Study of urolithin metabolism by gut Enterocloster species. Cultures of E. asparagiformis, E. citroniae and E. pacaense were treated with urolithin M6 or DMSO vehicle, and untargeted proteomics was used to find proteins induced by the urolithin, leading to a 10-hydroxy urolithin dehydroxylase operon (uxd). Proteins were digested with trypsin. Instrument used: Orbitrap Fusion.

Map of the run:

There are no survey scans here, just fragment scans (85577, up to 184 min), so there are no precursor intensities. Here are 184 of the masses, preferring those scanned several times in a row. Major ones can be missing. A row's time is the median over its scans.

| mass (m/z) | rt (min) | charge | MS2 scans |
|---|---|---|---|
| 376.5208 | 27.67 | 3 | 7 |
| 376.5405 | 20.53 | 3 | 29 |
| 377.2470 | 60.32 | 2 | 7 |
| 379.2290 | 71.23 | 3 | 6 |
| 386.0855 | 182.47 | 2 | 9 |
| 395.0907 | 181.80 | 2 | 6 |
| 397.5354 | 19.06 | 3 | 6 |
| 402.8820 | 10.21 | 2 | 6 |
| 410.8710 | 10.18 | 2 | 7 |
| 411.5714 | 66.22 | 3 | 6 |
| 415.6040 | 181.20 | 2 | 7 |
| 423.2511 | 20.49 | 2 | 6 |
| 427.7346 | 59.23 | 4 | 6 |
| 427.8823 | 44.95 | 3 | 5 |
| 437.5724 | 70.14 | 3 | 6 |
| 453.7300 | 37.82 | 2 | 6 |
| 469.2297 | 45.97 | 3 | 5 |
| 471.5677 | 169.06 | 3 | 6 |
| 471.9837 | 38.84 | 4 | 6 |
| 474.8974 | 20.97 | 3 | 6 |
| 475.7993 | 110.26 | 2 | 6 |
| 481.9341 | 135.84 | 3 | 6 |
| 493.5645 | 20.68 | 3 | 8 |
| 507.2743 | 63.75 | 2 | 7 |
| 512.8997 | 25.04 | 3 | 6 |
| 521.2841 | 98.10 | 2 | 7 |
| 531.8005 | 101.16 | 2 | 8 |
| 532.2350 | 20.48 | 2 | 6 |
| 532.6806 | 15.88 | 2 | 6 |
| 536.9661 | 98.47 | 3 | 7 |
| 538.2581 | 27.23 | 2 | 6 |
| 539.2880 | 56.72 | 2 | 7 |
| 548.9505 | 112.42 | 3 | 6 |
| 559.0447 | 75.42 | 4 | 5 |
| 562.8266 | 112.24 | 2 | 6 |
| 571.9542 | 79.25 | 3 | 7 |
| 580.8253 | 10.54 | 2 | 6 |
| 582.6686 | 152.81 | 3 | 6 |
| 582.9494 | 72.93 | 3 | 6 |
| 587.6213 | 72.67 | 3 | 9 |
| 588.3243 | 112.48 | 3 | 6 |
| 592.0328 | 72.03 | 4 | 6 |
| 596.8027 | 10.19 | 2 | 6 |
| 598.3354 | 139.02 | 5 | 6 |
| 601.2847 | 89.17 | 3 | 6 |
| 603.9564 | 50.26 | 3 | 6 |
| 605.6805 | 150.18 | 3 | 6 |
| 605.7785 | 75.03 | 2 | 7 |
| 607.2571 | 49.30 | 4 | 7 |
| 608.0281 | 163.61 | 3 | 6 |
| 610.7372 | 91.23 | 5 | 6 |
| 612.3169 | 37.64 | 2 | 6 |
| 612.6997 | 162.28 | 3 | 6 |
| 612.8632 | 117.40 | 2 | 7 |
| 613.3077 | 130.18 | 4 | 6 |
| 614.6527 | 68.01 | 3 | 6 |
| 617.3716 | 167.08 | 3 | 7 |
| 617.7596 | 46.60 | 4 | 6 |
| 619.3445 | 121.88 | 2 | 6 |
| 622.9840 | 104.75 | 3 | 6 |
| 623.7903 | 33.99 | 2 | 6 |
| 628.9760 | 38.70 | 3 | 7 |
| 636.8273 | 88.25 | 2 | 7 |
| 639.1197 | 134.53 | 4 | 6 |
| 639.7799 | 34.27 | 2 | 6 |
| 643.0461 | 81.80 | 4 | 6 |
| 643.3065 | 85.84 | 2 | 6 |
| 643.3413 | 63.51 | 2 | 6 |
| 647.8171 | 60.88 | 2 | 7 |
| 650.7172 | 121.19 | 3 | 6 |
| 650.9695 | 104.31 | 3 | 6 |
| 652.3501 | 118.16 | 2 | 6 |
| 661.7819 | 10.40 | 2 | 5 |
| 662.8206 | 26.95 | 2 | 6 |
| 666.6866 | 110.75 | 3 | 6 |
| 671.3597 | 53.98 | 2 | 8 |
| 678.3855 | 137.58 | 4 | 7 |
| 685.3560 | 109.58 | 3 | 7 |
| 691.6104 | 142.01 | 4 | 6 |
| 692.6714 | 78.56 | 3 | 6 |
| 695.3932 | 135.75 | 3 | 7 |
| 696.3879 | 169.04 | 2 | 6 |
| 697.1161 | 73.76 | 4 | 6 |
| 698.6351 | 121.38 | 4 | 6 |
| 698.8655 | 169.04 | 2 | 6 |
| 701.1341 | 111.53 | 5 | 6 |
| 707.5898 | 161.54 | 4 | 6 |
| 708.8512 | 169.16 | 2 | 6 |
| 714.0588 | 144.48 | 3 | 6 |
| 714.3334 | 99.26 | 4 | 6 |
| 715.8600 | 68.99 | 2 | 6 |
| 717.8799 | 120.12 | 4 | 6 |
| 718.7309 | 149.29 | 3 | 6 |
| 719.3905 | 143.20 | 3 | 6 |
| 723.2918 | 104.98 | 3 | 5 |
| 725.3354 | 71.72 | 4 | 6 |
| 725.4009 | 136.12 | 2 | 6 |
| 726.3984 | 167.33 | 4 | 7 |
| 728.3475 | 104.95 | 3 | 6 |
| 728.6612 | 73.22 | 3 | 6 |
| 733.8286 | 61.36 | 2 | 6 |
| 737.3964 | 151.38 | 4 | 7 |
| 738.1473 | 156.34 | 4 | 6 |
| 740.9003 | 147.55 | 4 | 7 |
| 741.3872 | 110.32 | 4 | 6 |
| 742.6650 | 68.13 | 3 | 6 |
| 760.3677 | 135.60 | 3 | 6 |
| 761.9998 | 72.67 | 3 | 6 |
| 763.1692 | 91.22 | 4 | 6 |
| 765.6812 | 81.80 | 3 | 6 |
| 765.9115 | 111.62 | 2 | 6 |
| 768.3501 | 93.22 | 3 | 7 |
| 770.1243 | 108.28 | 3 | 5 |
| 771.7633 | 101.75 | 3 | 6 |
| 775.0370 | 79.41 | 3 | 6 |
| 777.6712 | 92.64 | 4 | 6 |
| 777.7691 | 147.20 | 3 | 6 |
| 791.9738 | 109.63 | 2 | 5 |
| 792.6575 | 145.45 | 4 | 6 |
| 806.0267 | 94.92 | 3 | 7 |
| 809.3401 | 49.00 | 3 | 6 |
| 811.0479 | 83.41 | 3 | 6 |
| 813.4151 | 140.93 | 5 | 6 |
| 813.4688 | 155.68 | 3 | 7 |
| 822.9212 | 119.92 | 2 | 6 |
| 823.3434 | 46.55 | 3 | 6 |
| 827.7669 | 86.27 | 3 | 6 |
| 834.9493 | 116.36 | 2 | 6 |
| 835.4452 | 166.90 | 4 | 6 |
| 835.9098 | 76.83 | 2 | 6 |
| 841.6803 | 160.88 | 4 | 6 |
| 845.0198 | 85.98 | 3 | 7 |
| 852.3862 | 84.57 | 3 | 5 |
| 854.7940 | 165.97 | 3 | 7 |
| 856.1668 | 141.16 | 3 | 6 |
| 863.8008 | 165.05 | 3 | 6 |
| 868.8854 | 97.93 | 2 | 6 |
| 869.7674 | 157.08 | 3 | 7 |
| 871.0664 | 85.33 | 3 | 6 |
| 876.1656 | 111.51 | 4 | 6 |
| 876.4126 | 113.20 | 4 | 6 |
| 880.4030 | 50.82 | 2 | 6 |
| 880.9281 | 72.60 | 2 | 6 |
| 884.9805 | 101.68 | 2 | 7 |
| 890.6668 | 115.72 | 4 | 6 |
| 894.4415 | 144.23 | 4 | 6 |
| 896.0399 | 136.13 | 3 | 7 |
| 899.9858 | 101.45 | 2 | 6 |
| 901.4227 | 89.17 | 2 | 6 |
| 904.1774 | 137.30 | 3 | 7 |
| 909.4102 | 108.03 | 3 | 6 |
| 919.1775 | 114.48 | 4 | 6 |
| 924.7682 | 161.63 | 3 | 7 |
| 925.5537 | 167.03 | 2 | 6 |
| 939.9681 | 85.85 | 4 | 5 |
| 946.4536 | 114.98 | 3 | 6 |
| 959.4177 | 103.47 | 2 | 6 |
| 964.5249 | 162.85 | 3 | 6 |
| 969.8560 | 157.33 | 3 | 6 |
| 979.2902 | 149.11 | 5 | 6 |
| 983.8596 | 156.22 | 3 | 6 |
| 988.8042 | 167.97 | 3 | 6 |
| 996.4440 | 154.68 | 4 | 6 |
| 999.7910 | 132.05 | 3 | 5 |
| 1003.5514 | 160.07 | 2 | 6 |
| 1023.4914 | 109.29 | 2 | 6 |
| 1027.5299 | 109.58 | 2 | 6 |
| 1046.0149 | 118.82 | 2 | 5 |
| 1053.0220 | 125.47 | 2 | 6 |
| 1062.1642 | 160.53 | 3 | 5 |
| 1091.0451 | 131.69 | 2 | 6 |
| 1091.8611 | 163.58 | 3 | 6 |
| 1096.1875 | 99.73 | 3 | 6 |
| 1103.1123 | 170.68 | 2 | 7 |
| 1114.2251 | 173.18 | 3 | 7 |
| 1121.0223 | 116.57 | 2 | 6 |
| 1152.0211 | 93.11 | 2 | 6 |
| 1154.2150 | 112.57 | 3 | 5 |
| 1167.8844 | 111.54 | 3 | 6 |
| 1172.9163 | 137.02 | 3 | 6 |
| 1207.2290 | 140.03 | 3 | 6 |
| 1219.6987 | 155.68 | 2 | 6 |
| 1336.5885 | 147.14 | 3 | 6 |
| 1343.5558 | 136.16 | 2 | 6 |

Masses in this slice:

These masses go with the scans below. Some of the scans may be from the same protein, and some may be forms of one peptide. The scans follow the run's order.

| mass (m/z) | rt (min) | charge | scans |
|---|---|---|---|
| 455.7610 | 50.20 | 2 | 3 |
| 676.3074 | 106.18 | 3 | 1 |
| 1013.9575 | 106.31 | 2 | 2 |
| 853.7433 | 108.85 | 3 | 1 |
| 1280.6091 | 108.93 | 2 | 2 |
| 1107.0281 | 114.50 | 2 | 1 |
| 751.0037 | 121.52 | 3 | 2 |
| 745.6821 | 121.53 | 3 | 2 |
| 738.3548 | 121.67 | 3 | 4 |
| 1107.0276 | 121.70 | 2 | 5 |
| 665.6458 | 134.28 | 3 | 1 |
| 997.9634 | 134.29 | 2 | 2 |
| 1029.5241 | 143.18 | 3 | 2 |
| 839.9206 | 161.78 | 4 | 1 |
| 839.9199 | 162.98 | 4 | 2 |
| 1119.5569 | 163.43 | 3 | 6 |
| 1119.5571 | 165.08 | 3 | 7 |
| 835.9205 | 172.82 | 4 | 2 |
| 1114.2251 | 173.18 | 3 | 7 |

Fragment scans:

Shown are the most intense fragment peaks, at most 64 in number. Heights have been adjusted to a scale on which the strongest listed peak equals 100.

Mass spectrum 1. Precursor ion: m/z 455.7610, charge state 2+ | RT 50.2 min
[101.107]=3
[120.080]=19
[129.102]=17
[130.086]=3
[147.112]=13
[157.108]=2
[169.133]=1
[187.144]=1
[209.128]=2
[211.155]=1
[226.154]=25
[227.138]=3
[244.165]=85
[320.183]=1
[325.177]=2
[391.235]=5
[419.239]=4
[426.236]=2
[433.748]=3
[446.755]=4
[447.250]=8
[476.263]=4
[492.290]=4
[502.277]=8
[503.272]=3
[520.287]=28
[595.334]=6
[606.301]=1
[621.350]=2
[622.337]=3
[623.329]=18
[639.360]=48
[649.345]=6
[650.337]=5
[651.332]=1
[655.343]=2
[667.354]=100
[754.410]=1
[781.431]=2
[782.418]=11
Peak labels: immonium K = 101.107, immonium F = 120.080, y1-H2O = 129.102, y1-NH3 = 130.086, y1 = 147.112, y2-H2O = 226.154, y2-NH3 = 227.138, y2 = 244.165, b5-H2O++ = 325.177, y3 = 391.235, b3 = 419.239, p-H2O++ = 446.755, p-NH3++ = 447.250, a4 = 492.290, b4-H2O = 502.277, b4 = 520.287, a5 = 639.360, b5-H2O = 649.345, y5 = 655.343, b5 = 667.354, y6 = 754.410
Proposed peptide: RVYTFPK
Confidence: 0.99

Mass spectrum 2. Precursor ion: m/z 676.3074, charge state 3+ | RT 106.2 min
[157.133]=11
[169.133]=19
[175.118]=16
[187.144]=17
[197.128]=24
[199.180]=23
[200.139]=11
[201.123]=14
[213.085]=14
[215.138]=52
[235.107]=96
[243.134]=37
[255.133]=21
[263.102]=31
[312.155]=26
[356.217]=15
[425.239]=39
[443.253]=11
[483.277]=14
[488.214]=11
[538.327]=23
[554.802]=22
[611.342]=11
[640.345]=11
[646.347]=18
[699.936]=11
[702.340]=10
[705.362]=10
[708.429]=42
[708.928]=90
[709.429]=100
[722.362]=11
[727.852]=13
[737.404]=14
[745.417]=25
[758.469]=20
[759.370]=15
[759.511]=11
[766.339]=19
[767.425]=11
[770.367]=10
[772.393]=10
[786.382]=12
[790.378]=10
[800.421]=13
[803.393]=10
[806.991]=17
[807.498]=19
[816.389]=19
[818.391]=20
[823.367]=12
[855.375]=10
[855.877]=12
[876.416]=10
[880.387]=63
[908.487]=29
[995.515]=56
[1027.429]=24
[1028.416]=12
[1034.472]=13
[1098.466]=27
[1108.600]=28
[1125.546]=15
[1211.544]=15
Peak labels: y2-H2O = 200.139, y2-NH3 = 201.123, a2 = 235.107, b2 = 263.102, int. PDV = 312.155, int. PDVI = 425.239, int. PDVII = 538.327, y8-CH4SO = 702.340, y9-CH4SO = 759.370, y8 = 766.339, b7 = 816.389, y17++ = 818.391, y9 = 823.367, y10 = 880.387, y11 = 1027.429, y12 = 1098.466, y13 = 1211.544
Proposed peptide: DFEPDVIIAM(+15.99)GGGSAM(+15.99)DAAK
Confidence: 0.90

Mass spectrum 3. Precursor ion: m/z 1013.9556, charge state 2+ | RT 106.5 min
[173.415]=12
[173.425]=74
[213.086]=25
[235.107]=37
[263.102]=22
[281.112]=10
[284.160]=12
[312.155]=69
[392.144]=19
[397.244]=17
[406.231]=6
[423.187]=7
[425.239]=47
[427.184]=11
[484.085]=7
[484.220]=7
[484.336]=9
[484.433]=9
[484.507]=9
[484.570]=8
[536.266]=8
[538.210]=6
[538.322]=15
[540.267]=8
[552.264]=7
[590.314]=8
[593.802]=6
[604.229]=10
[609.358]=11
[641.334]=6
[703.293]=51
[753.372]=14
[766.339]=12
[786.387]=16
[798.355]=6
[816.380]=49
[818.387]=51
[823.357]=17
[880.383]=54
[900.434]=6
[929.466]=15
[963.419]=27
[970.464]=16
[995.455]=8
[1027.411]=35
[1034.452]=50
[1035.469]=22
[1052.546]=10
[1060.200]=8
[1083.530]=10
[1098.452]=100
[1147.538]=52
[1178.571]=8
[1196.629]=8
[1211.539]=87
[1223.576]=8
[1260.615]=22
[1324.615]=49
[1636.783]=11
The same neutral mass as scan 2, in a different charge state and at about the same time. Recurring here: that scan's b7, y8, y9, y10, y11, y12, y13 and y17++.
Peak labels: int. PD = 213.086, a2 = 235.107, b2 = 263.102, int. PDV = 312.155, b3 = 392.144, int. PDVI = 425.239, int. PDVII = 538.322, b5 = 604.229, int. PDVIIA = 609.358, b6 = 703.293, y8 = 766.339, y17-CH4SO++ = 786.387, b7 = 816.380, y17++ = 818.387, y9 = 823.357, y10 = 880.383, b8 = 929.466, y11-CH4SO = 963.419, y11 = 1027.411, y12-CH4SO = 1034.452, b10-CH4SO = 1083.530, y12 = 1098.452, b10 = 1147.538, y13 = 1211.539, y14-CH4SO = 1260.615, y14 = 1324.615
Proposed peptide: DFEPDVIIAM(+15.99)GGGSAM(+15.99)DAAK
Confidence: 0.99

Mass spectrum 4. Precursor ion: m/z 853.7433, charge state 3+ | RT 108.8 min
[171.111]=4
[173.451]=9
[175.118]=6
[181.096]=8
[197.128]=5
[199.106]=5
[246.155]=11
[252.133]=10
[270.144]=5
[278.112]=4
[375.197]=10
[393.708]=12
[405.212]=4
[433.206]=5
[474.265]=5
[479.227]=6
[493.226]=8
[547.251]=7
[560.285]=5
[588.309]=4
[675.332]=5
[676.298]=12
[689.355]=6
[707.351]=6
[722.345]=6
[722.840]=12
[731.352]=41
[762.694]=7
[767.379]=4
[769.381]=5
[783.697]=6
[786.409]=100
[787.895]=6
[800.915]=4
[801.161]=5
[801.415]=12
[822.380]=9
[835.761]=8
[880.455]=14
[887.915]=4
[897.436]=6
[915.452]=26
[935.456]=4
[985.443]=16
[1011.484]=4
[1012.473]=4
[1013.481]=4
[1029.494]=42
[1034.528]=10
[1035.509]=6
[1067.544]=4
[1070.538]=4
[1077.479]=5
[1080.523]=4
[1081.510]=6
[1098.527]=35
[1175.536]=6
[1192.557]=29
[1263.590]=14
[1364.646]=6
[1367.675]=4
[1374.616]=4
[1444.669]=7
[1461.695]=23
Peak labels: int. PT-CO = 171.111, y1 = 175.118, int. PT-H2O = 181.096, int. PT = 199.106, y2 = 246.155, int. PTA-H2O = 252.133, int. PTA = 270.144, int. YN = 278.112, y3 = 375.197, y7++ = 393.708, int. PTAY = 433.206, y4 = 474.265, b8++ = 493.226, int. PTAYN = 547.251, b5 = 560.285, y5 = 588.309, b12-H2O++ = 675.332, y6 = 689.355, b6 = 707.351, y13-H2O++ = 722.345, y13-NH3++ = 722.840, y13++ = 731.352, y7-NH3 = 769.381, y7 = 786.409, y14++ = 787.895, b7 = 822.380, y8-H2O = 897.436, y8 = 915.452, b8 = 985.443, y9-H2O = 1011.484, y9-NH3 = 1012.473, y9-NH3 13C = 1013.481, y9 = 1029.494, b9-CH4SO = 1034.528, a9 = 1070.538, b9-H2O = 1080.523, b9-NH3 = 1081.510, b9 = 1098.527, y10-NH3 = 1175.536, y10 = 1192.557, y11 = 1263.590, y12 = 1364.646, b12 = 1367.675, y13-NH3 = 1444.669, y13 = 1461.695
Proposed peptide: AM(+15.99)KNVFDYLPTAYNEPTNVEAR
Confidence: 0.99

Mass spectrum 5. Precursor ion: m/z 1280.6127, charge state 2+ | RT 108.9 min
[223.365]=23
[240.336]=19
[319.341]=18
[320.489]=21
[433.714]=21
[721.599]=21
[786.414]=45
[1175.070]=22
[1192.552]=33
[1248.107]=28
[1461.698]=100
Peak labels: y7 = 786.414, y10 = 1192.552, p-CH4SO++ = 1248.107, y13 = 1461.698
Proposed peptide: AM(+15.99)KNVFDYLPTAYNEPTNVEAR with an M+1 precursor
Confidence: 0.60

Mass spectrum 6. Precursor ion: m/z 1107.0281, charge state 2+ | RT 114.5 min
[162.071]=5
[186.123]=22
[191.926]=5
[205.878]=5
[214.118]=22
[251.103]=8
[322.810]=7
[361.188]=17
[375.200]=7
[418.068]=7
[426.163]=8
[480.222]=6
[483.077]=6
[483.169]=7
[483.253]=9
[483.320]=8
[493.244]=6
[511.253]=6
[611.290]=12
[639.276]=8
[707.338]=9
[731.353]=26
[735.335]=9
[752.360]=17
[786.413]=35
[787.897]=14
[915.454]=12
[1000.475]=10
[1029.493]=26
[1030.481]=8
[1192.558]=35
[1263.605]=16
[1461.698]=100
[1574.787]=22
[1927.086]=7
Against scan 4, the neutral mass is about 346.17 Da lighter. Recurring here: scan 4's y7, y8, y9, y10, y11, y13, y13++ and y14++. Moved by the same mass: scan 4's b5 to 214.118 (b2 here), b6 to 361.188 (b3 here), b8 to 639.276 (b5 here), b9 to 752.360 (b6 here).
Peak labels: a2 = 186.123, b2 = 214.118, b3 = 361.188, y3 = 375.200, int. FDY = 426.163, b5 = 639.276, y13++ = 731.353, b6-NH3 = 735.335, b6 = 752.360, y7 = 786.413, y14++ = 787.897, y8 = 915.454, y17++ = 1000.475, y9 = 1029.493, y10 = 1192.558, y11 = 1263.605, y13 = 1461.698, y14 = 1574.787
Proposed peptide: NVFDYLPTAYNEPTNVEAR
Confidence: 0.99

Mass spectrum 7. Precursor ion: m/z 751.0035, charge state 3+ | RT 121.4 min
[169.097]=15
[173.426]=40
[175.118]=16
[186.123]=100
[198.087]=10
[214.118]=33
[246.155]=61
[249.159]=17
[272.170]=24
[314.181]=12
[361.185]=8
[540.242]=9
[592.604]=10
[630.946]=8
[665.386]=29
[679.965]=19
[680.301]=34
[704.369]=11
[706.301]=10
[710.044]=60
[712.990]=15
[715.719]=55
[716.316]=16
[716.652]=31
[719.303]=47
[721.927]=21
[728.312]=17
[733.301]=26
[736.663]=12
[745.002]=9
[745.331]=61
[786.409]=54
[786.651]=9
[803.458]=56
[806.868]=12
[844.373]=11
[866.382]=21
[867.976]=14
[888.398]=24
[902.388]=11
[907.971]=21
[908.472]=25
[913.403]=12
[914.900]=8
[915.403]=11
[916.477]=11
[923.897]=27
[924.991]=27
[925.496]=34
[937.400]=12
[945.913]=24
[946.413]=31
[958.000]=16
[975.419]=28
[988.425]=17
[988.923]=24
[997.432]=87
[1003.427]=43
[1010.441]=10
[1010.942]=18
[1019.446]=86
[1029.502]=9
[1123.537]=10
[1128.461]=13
Peak labels: -
Proposed peptide: unknown

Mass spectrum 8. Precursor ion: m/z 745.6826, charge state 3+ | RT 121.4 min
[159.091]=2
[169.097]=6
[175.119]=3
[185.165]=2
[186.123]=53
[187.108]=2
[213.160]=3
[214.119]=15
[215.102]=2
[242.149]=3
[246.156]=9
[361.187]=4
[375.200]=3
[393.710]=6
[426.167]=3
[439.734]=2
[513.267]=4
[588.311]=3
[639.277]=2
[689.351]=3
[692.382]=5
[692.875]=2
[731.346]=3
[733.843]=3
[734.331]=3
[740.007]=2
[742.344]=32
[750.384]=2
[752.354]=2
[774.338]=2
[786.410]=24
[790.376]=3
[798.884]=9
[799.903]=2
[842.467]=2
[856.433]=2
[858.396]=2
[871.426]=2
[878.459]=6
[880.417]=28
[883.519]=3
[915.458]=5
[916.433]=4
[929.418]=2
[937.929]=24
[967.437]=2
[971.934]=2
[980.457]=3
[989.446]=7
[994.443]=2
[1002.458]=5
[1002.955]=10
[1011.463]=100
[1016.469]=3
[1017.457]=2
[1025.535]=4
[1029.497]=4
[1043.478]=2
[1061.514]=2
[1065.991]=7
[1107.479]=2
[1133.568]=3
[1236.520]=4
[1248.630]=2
Peak labels: -
Proposed peptide: none found

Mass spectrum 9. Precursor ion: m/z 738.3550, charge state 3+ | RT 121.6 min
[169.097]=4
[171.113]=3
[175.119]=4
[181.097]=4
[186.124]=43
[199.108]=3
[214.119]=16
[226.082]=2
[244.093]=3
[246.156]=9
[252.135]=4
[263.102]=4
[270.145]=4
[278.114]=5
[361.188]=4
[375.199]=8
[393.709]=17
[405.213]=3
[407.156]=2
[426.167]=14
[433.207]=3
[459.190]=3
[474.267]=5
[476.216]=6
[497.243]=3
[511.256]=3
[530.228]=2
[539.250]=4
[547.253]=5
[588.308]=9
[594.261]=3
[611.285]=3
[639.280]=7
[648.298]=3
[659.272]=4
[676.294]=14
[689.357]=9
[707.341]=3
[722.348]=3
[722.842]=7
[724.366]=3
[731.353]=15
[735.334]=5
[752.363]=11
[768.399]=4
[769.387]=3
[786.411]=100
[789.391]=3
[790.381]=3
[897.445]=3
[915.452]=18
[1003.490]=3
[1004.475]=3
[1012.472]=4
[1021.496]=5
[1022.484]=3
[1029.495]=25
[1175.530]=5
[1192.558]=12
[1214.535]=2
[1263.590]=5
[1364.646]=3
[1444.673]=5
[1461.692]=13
Same neutral mass as scan 6, in a different charge state, but 7 min later. Shared peaks include scan 6's y3, y7, y8, y9, y10, y11, y13 and y13++.
Peak labels: int. PT-CO = 171.113, y1 = 175.119, int. PT-H2O = 181.097, a2 = 186.124, int. PT = 199.108, b2 = 214.119, int. NE-H2O = 226.082, int. NE = 244.093, y2 = 246.156, int. PTA-H2O = 252.135, int. FD = 263.102, int. PTA = 270.145, int. YN = 278.114, b3 = 361.188, y3 = 375.199, y7++ = 393.709, int. YNE = 407.156, int. FDY = 426.167, int. PTAY = 433.207, b4-NH3 = 459.190, y4 = 474.267, b4 = 476.216, int. FDYL = 539.250, int. PTAYN = 547.253, y5 = 588.308, a5 = 611.285, b5 = 639.280, int. PTAYNE = 676.294, y6 = 689.357, y13-H2O++ = 722.348, y13-NH3++ = 722.842, a6 = 724.366, y13++ = 731.353, b6-NH3 = 735.334, b6 = 752.363, y7-H2O = 768.399, y7-NH3 = 769.387, y7 = 786.411, y8-H2O = 897.445, y8 = 915.452, b9-H2O = 1003.490, b9-NH3 = 1004.475, y9-NH3 = 1012.472, b9 = 1021.496, y9 = 1029.495, y10-NH3 = 1175.530, y10 = 1192.558, y11 = 1263.590, y12 = 1364.646, y13-NH3 = 1444.673, y13 = 1461.692
Proposed peptide: NVFDYLPTAYNEPTNVEAR
Confidence: 0.99

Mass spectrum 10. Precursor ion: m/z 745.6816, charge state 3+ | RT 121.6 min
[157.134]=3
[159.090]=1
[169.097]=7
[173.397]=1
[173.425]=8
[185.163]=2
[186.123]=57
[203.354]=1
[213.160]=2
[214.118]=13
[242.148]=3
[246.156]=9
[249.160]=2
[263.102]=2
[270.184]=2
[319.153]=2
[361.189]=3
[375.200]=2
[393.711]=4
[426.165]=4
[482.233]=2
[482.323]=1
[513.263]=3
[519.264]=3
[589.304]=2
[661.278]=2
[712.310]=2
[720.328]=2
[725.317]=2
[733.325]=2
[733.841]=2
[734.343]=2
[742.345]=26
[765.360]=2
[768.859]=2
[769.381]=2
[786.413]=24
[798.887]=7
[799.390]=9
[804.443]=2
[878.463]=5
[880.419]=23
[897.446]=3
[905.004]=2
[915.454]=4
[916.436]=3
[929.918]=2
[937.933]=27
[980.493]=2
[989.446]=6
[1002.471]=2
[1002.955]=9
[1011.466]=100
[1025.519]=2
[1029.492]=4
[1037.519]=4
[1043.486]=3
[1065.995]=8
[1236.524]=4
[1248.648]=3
Peak labels: -
Proposed peptide: unknown

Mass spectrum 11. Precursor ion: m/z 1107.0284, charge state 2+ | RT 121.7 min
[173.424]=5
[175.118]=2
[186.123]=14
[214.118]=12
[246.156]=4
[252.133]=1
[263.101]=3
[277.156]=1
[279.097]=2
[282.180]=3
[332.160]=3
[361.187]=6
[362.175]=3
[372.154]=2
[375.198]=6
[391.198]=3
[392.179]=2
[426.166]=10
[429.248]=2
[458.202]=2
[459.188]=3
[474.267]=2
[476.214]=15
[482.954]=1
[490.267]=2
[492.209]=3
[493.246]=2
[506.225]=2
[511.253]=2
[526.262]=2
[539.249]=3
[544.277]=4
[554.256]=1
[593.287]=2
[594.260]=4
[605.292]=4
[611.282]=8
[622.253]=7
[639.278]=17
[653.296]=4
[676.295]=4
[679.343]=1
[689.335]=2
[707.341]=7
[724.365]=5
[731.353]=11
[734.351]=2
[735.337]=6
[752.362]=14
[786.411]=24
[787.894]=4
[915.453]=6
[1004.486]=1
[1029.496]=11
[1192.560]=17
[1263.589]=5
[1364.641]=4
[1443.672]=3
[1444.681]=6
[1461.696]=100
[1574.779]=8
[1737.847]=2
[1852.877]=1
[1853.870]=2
Same precursor as scan 6, but 7 min later. The peaks in common include that scan's y8, y9, y10, y11, y13, y13++, y14 and y14++.
Peak labels: y1 = 175.118, a2 = 186.123, b2 = 214.118, y2 = 246.156, int. FD = 263.101, int. YL = 277.156, int. DY = 279.097, b3 = 361.187, y3 = 375.198, int. DYL = 392.179, int. FDY = 426.166, b4-H2O = 458.202, b4-NH3 = 459.188, y4 = 474.267, b4 = 476.214, int. FDYL = 539.249, a5 = 611.282, b5-NH3 = 622.253, b5 = 639.278, int. PTAYNE = 676.295, a6 = 724.365, y13++ = 731.353, b6-H2O = 734.351, b6-NH3 = 735.337, b6 = 752.362, y7 = 786.411, y14++ = 787.894, y8 = 915.453, y9 = 1029.496, y10 = 1192.560, y11 = 1263.589, y12 = 1364.641, y13-NH3 = 1444.681, y13 = 1461.696, y14 = 1574.779, y15 = 1737.847, y16 = 1852.877, y16 13C = 1853.870
Proposed peptide: NVFDYLPTAYNEPTNVEAR
Confidence: 0.99

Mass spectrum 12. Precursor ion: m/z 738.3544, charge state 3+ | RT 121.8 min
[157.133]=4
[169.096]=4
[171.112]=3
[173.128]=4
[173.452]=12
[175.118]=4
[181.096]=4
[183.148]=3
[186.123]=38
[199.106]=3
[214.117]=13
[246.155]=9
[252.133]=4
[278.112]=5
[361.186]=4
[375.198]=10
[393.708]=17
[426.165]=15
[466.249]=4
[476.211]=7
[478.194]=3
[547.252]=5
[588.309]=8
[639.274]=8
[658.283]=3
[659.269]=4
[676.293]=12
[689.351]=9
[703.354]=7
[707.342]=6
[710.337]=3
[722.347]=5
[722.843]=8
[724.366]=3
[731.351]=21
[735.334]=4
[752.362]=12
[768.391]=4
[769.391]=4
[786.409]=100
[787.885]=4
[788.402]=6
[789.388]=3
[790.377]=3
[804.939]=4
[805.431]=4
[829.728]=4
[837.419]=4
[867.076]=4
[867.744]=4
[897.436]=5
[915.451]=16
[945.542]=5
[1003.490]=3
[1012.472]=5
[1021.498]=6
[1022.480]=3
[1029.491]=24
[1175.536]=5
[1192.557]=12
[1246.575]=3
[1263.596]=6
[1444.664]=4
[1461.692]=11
Same neutral mass as scan 6, in a different charge state, but 7 min later. Shared peaks include scan 6's y7, y8, y9, y10, y11, y13, y13++ and y14++.
Peak labels: int. PT-CO = 171.112, y1 = 175.118, int. PT-H2O = 181.096, a2 = 186.123, int. PT = 199.106, b2 = 214.117, y2 = 246.155, int. YN = 278.112, b3 = 361.186, y3 = 375.198, y7++ = 393.708, int. FDY = 426.165, b4 = 476.211, int. AYNE = 478.194, int. PTAYN = 547.252, y5 = 588.309, b5 = 639.274, int. PTAYNE = 676.293, y6 = 689.351, y13-H2O++ = 722.347, y13-NH3++ = 722.843, a6 = 724.366, y13++ = 731.351, b6-NH3 = 735.334, b6 = 752.362, y7-H2O = 768.391, y7 = 786.409, y14++ = 787.885, y8-H2O = 897.436, y8 = 915.451, b9-H2O = 1003.490, y9-NH3 = 1012.472, b9 = 1021.498, y9 = 1029.491, y10-NH3 = 1175.536, y10 = 1192.557, y11-NH3 = 1246.575, y11 = 1263.596, y13-NH3 = 1444.664, y13 = 1461.692
Proposed peptide: NVFDYLPTAYNEPTNVEAR
Confidence: 0.99

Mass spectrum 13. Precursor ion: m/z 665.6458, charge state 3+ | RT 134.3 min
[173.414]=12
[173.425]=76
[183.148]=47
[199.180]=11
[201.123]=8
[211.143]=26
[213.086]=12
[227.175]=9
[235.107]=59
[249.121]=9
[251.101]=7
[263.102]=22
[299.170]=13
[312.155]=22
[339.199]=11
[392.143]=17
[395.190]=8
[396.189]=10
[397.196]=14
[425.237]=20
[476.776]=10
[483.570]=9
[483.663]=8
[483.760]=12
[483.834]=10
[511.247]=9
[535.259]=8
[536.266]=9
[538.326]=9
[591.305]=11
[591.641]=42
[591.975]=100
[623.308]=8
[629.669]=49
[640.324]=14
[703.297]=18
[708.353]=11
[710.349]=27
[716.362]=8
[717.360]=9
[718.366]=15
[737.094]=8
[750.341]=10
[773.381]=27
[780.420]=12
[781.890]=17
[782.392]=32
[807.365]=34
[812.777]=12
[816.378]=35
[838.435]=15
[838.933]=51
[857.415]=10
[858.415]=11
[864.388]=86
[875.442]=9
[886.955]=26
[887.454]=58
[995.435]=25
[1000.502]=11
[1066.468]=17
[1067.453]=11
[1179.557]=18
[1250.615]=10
Compared with scan 3, the neutral mass is about 31.98 Da lighter. Shared peaks include scan 3's b2, b3, b6 and b7. Shifted by that mass: that scan's y11 to 995.435, y12 to 1066.468, y13 to 1179.557.
Peak labels: y2-NH3 = 201.123, a2 = 235.107, b2 = 263.102, int. PDV = 312.155, b3 = 392.143, int. PDVI = 425.237, y5 = 535.259, int. PDVII = 538.326, b6 = 703.297, y8 = 750.341, y9 = 807.365, b7 = 816.378, y18-NH3++ = 858.415, y10 = 864.388, y11 = 995.435, b9 = 1000.502, y12 = 1066.468, y13 = 1179.557
Proposed peptide: DFEPDVIIAMGGGSAMDAAK
Confidence: 0.99

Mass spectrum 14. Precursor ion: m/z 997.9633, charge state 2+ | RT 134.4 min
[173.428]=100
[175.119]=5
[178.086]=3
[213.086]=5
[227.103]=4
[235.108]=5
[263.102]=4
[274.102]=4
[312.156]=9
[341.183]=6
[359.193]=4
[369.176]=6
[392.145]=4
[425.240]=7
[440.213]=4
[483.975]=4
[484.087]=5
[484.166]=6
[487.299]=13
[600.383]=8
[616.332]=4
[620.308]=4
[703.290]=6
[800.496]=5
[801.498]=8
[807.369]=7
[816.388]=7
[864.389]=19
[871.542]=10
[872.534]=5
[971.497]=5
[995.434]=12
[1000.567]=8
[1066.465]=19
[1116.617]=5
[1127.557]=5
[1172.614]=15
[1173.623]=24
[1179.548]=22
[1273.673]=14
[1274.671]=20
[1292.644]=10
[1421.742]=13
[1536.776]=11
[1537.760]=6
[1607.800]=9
The same neutral mass as scan 13, in a different charge state and at about the same time. The peaks in common include that scan's b3, b6, b7, y9, y10, y11, y12 and y13.
Peak labels: a2 = 235.108, b2 = 263.102, int. PDV = 312.156, b3 = 392.145, int. PDVI = 425.240, b6 = 703.290, y9 = 807.369, b7 = 816.388, y10 = 864.389, y11 = 995.434, y12 = 1066.465, y13 = 1179.548, y14 = 1292.644
Proposed peptide: DFEPDVIIAMGGGSAMDAAK
Confidence: 0.90

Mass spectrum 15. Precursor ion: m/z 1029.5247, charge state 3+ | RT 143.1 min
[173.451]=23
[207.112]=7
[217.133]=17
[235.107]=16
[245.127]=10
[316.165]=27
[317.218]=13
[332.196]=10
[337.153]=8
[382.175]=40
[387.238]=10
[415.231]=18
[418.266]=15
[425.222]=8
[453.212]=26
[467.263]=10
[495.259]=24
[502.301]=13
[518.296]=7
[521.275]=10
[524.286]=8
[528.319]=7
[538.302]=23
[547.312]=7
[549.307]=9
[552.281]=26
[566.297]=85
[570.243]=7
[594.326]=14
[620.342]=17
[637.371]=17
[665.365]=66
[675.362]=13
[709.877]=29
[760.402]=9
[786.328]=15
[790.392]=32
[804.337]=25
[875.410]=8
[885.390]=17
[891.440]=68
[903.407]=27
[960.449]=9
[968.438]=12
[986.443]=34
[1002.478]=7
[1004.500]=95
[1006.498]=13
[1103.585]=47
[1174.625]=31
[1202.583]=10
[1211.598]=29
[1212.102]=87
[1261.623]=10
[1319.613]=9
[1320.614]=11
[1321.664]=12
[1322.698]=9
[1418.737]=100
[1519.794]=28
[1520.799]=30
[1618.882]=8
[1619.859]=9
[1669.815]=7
Peak labels: a2 = 207.112, int. PF-CO = 217.133, b2 = 235.107, int. PF = 245.127, int. PFA = 316.165, y3 = 317.218, int. FIA = 332.196, b3 = 382.175, int. PFAV = 415.231, y4 = 418.266, a4 = 467.263, b4 = 495.259, int. PFAVI = 528.319, a5 = 538.302, y5 = 547.312, b5 = 566.297, a6 = 637.371, b6 = 665.365, y6 = 675.362, y13++ = 709.877, y14++ = 760.402, y7 = 790.392, y8 = 891.440, y10 = 1103.585, y11 = 1174.625, y24-H2O++ = 1202.583, y24++ = 1211.598, y13 = 1418.737, y14 = 1519.794, y14 13C = 1520.799
Proposed peptide: AYFIAVPTSSGTGSEVTPFAVITDQETGIK
Confidence: 0.99

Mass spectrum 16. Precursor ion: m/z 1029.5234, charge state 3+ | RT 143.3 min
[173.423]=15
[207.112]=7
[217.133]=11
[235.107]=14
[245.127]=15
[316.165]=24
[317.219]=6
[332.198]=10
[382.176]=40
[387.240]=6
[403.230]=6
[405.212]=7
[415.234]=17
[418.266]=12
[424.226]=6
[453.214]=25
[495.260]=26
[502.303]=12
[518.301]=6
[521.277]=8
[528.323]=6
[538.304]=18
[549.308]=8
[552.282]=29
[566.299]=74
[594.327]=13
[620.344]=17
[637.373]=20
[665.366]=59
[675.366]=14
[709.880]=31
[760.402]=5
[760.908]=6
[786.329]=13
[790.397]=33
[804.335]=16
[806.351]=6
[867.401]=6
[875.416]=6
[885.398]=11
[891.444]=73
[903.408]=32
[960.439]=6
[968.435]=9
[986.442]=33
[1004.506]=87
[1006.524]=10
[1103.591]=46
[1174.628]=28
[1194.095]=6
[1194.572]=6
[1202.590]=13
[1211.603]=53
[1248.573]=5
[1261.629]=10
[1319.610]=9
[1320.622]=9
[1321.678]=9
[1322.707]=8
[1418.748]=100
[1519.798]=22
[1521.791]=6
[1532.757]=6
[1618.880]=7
Same precursor as scan 15 and at about the same time. The peaks in common include scan 15's y8, y10, y11, y13, y13++, y14, y14++ and y24++.
Peak labels: a2 = 207.112, int. PF-CO = 217.133, b2 = 235.107, int. PF = 245.127, int. PFA = 316.165, y3 = 317.219, int. FIA = 332.198, b3 = 382.176, int. PFAV = 415.234, y4 = 418.266, int. YFI = 424.226, b4 = 495.260, a5 = 538.304, b5 = 566.299, a6 = 637.373, b6 = 665.366, y6 = 675.366, y13++ = 709.880, y14++ = 760.402, y14++ 13C = 760.908, y7 = 790.397, y8 = 891.444, y10 = 1103.591, y11 = 1174.628, y24-H2O++ = 1202.590, y24++ = 1211.603, y13 = 1418.748, y14 = 1519.798, y15 = 1618.880
Proposed peptide: AYFIAVPTSSGTGSEVTPFAVITDQETGIK
Confidence: 0.99

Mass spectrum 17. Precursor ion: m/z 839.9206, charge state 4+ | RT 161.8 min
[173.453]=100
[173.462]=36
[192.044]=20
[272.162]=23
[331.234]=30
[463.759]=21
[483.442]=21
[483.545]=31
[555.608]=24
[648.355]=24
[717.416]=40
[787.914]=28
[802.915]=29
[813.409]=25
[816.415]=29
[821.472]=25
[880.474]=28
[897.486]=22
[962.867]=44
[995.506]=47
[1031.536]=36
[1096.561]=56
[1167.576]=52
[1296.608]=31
Peak labels: b3 = 272.162, y3 = 331.234, y7 = 717.416, b17-H2O++ = 802.915, y8 = 880.474, y9 = 995.506, y10 = 1096.561, y11 = 1167.576, y12-H2O = 1296.608
Proposed peptide: GLTSASGVDVLTHALEAYASVM(+15.99)ATDYTDGLALK
Confidence: 0.60

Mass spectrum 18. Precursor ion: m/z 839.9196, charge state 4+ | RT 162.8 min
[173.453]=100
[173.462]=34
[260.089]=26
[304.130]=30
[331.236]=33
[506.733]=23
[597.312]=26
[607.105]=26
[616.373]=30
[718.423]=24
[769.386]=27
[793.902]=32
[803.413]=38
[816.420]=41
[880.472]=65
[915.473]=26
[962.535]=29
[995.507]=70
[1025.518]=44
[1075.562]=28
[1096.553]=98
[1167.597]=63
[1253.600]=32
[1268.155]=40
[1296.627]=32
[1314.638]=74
Peak labels: y3 = 331.236, y6 = 616.373, y8 = 880.472, y9 = 995.507, y10 = 1096.553, y11 = 1167.597, y12-H2O = 1296.627, y12 = 1314.638
Proposed peptide: GLTSASGVDVLTHALEAYASVM(+15.99)ATDYTDGLALK
Confidence: 0.60

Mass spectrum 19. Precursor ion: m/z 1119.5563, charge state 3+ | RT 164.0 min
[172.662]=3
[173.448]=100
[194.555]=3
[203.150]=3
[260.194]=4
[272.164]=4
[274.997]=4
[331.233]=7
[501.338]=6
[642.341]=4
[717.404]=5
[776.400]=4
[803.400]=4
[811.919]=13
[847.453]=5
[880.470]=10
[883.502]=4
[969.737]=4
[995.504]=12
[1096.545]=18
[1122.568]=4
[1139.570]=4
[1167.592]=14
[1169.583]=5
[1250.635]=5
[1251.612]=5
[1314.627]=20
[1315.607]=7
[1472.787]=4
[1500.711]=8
Peak labels: y2 = 260.194, b3 = 272.164, y3 = 331.233, y5 = 501.338, y7 = 717.404, b16++ = 776.400, b17++ = 811.919, y8 = 880.470, y9 = 995.504, y10 = 1096.545, y11 = 1167.592, y12 = 1314.627, y14 = 1500.711
Proposed peptide: GLTSASGVDVLTHALEAYASVM(+15.99)ATDYTDGLALK
Confidence: 0.90

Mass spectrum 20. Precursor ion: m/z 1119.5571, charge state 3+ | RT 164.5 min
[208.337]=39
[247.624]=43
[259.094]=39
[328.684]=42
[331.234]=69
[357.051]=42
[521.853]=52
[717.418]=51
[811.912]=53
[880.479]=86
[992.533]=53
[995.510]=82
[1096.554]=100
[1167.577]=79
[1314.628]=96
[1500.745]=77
Same precursor as scan 19. The peaks in common include scan 19's b17++, y3, y7, y8, y9, y10, y11 and y12.
Peak labels: y3 = 331.234, y7 = 717.418, b17++ = 811.912, y8 = 880.479, y9 = 995.510, y10 = 1096.554, y11 = 1167.577, y12 = 1314.628, y14 = 1500.745
Proposed peptide: GLTSASGVDVLTHALEAYASVM(+15.99)ATDYTDGLALK
Confidence: 0.90

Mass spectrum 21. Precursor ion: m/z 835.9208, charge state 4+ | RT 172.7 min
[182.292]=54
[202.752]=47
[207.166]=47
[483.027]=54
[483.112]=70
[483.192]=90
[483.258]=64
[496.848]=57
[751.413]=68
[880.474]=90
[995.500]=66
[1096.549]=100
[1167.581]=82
Against scan 19, the neutral mass is about 15.99 Da lighter. Shared peaks include that scan's y8, y9, y10 and y11.
Peak labels: y8 = 880.474, y9 = 995.500, y10 = 1096.549, y11 = 1167.581
Proposed peptide: GLTSASGVDVLTHALEAYASVMATDYTDGLALK
Confidence: 0.60

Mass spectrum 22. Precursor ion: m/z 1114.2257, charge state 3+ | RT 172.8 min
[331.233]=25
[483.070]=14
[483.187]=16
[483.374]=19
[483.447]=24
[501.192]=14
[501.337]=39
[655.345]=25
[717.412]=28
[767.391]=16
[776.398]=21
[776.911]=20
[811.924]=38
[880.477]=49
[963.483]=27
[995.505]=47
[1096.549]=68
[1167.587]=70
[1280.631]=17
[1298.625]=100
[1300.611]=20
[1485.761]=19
Compared with scan 19, the neutral mass is about 15.99 Da lighter. Shared peaks include scan 19's b17++, y3, y5, y7, y8, y9, y10 and y11. Moved by the same mass: scan 19's y12 to 1298.625.
Peak labels: y3 = 331.233, y5 = 501.337, b14++ = 655.345, y7 = 717.412, b16-H2O++ = 767.391, b16++ = 776.398, b17++ = 811.924, y8 = 880.477, b20-H2O++ = 963.483, y9 = 995.505, y10 = 1096.549, y11 = 1167.587, y12-H2O = 1280.631, y12 = 1298.625
Proposed peptide: GLTSASGVDVLTHALEAYASVMATDYTDGLALK
Confidence: 0.90

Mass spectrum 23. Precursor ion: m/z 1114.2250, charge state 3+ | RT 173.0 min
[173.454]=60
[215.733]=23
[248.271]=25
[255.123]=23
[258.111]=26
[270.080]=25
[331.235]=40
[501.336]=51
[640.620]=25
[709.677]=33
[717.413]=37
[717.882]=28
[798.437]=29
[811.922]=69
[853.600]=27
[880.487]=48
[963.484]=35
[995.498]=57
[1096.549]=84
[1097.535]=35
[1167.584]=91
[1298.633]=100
The same precursor as scan 22 and at about the same time. The peaks in common include that scan's y3, y5, y7, y8, y9, y10, y11 and y12.
Peak labels: y3 = 331.235, y5 = 501.336, y7 = 717.413, b17++ = 811.922, y8 = 880.487, b20-H2O++ = 963.484, y9 = 995.498, y10 = 1096.549, y11 = 1167.584, y12 = 1298.633
Proposed peptide: GLTSASGVDVLTHALEAYASVMATDYTDGLALK
Confidence: 0.90

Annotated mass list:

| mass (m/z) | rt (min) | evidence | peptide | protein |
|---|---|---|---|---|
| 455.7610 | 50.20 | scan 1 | RVYTFPK | adhE |
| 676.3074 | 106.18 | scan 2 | DFEPDVIIAM(+15.99)GGGSAM(+15.99)DAAK | adhE |
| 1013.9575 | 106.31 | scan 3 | DFEPDVIIAM(+15.99)GGGSAM(+15.99)DAAK | adhE |
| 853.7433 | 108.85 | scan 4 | AM(+15.99)KNVFDYLPTAYNEPTNVEAR | adhE |
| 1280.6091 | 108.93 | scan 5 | AM(+15.99)KNVFDYLPTAYNEPTNVEAR with an M+1 precursor (uncertain) | adhE, if the peptide is right |
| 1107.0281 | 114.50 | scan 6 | NVFDYLPTAYNEPTNVEAR | adhE |
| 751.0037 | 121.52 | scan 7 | unlabelled | - |
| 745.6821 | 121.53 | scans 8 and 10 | unlabelled | - |
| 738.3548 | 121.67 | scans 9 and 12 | NVFDYLPTAYNEPTNVEAR | adhE |
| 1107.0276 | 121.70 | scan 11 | NVFDYLPTAYNEPTNVEAR | adhE |
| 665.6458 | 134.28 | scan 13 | DFEPDVIIAMGGGSAMDAAK | adhE |
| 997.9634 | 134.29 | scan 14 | DFEPDVIIAMGGGSAMDAAK | adhE |
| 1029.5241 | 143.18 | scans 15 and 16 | AYFIAVPTSSGTGSEVTPFAVITDQETGIK | adhE |
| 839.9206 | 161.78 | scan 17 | GLTSASGVDVLTHALEAYASVM(+15.99)ATDYTDGLALK (uncertain) | adhE, if the peptide is right |
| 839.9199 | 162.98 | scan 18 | GLTSASGVDVLTHALEAYASVM(+15.99)ATDYTDGLALK (uncertain) | adhE, if the peptide is right |
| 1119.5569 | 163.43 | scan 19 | GLTSASGVDVLTHALEAYASVM(+15.99)ATDYTDGLALK | adhE |
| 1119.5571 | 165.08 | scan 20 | GLTSASGVDVLTHALEAYASVM(+15.99)ATDYTDGLALK | adhE |
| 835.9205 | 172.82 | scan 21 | GLTSASGVDVLTHALEAYASVMATDYTDGLALK (uncertain) | adhE, if the peptide is right |
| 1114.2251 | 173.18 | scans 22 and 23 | GLTSASGVDVLTHALEAYASVMATDYTDGLALK | adhE |

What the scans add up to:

- Scans 1, 2, 3, 4, 6, 9, 11, 12, 13, 14, 15, 16, 19, 20, 22 and 23: 6 peptides of Aldehyde-alcohol dehydrogenase (adhE, A0ABV1D561, Enterocloster hominis). These scans cover residues 542-561, 587-593, 598-627 and 653-707 of its 870 residues. Scans 5, 17, 18 and 21 may belong here too.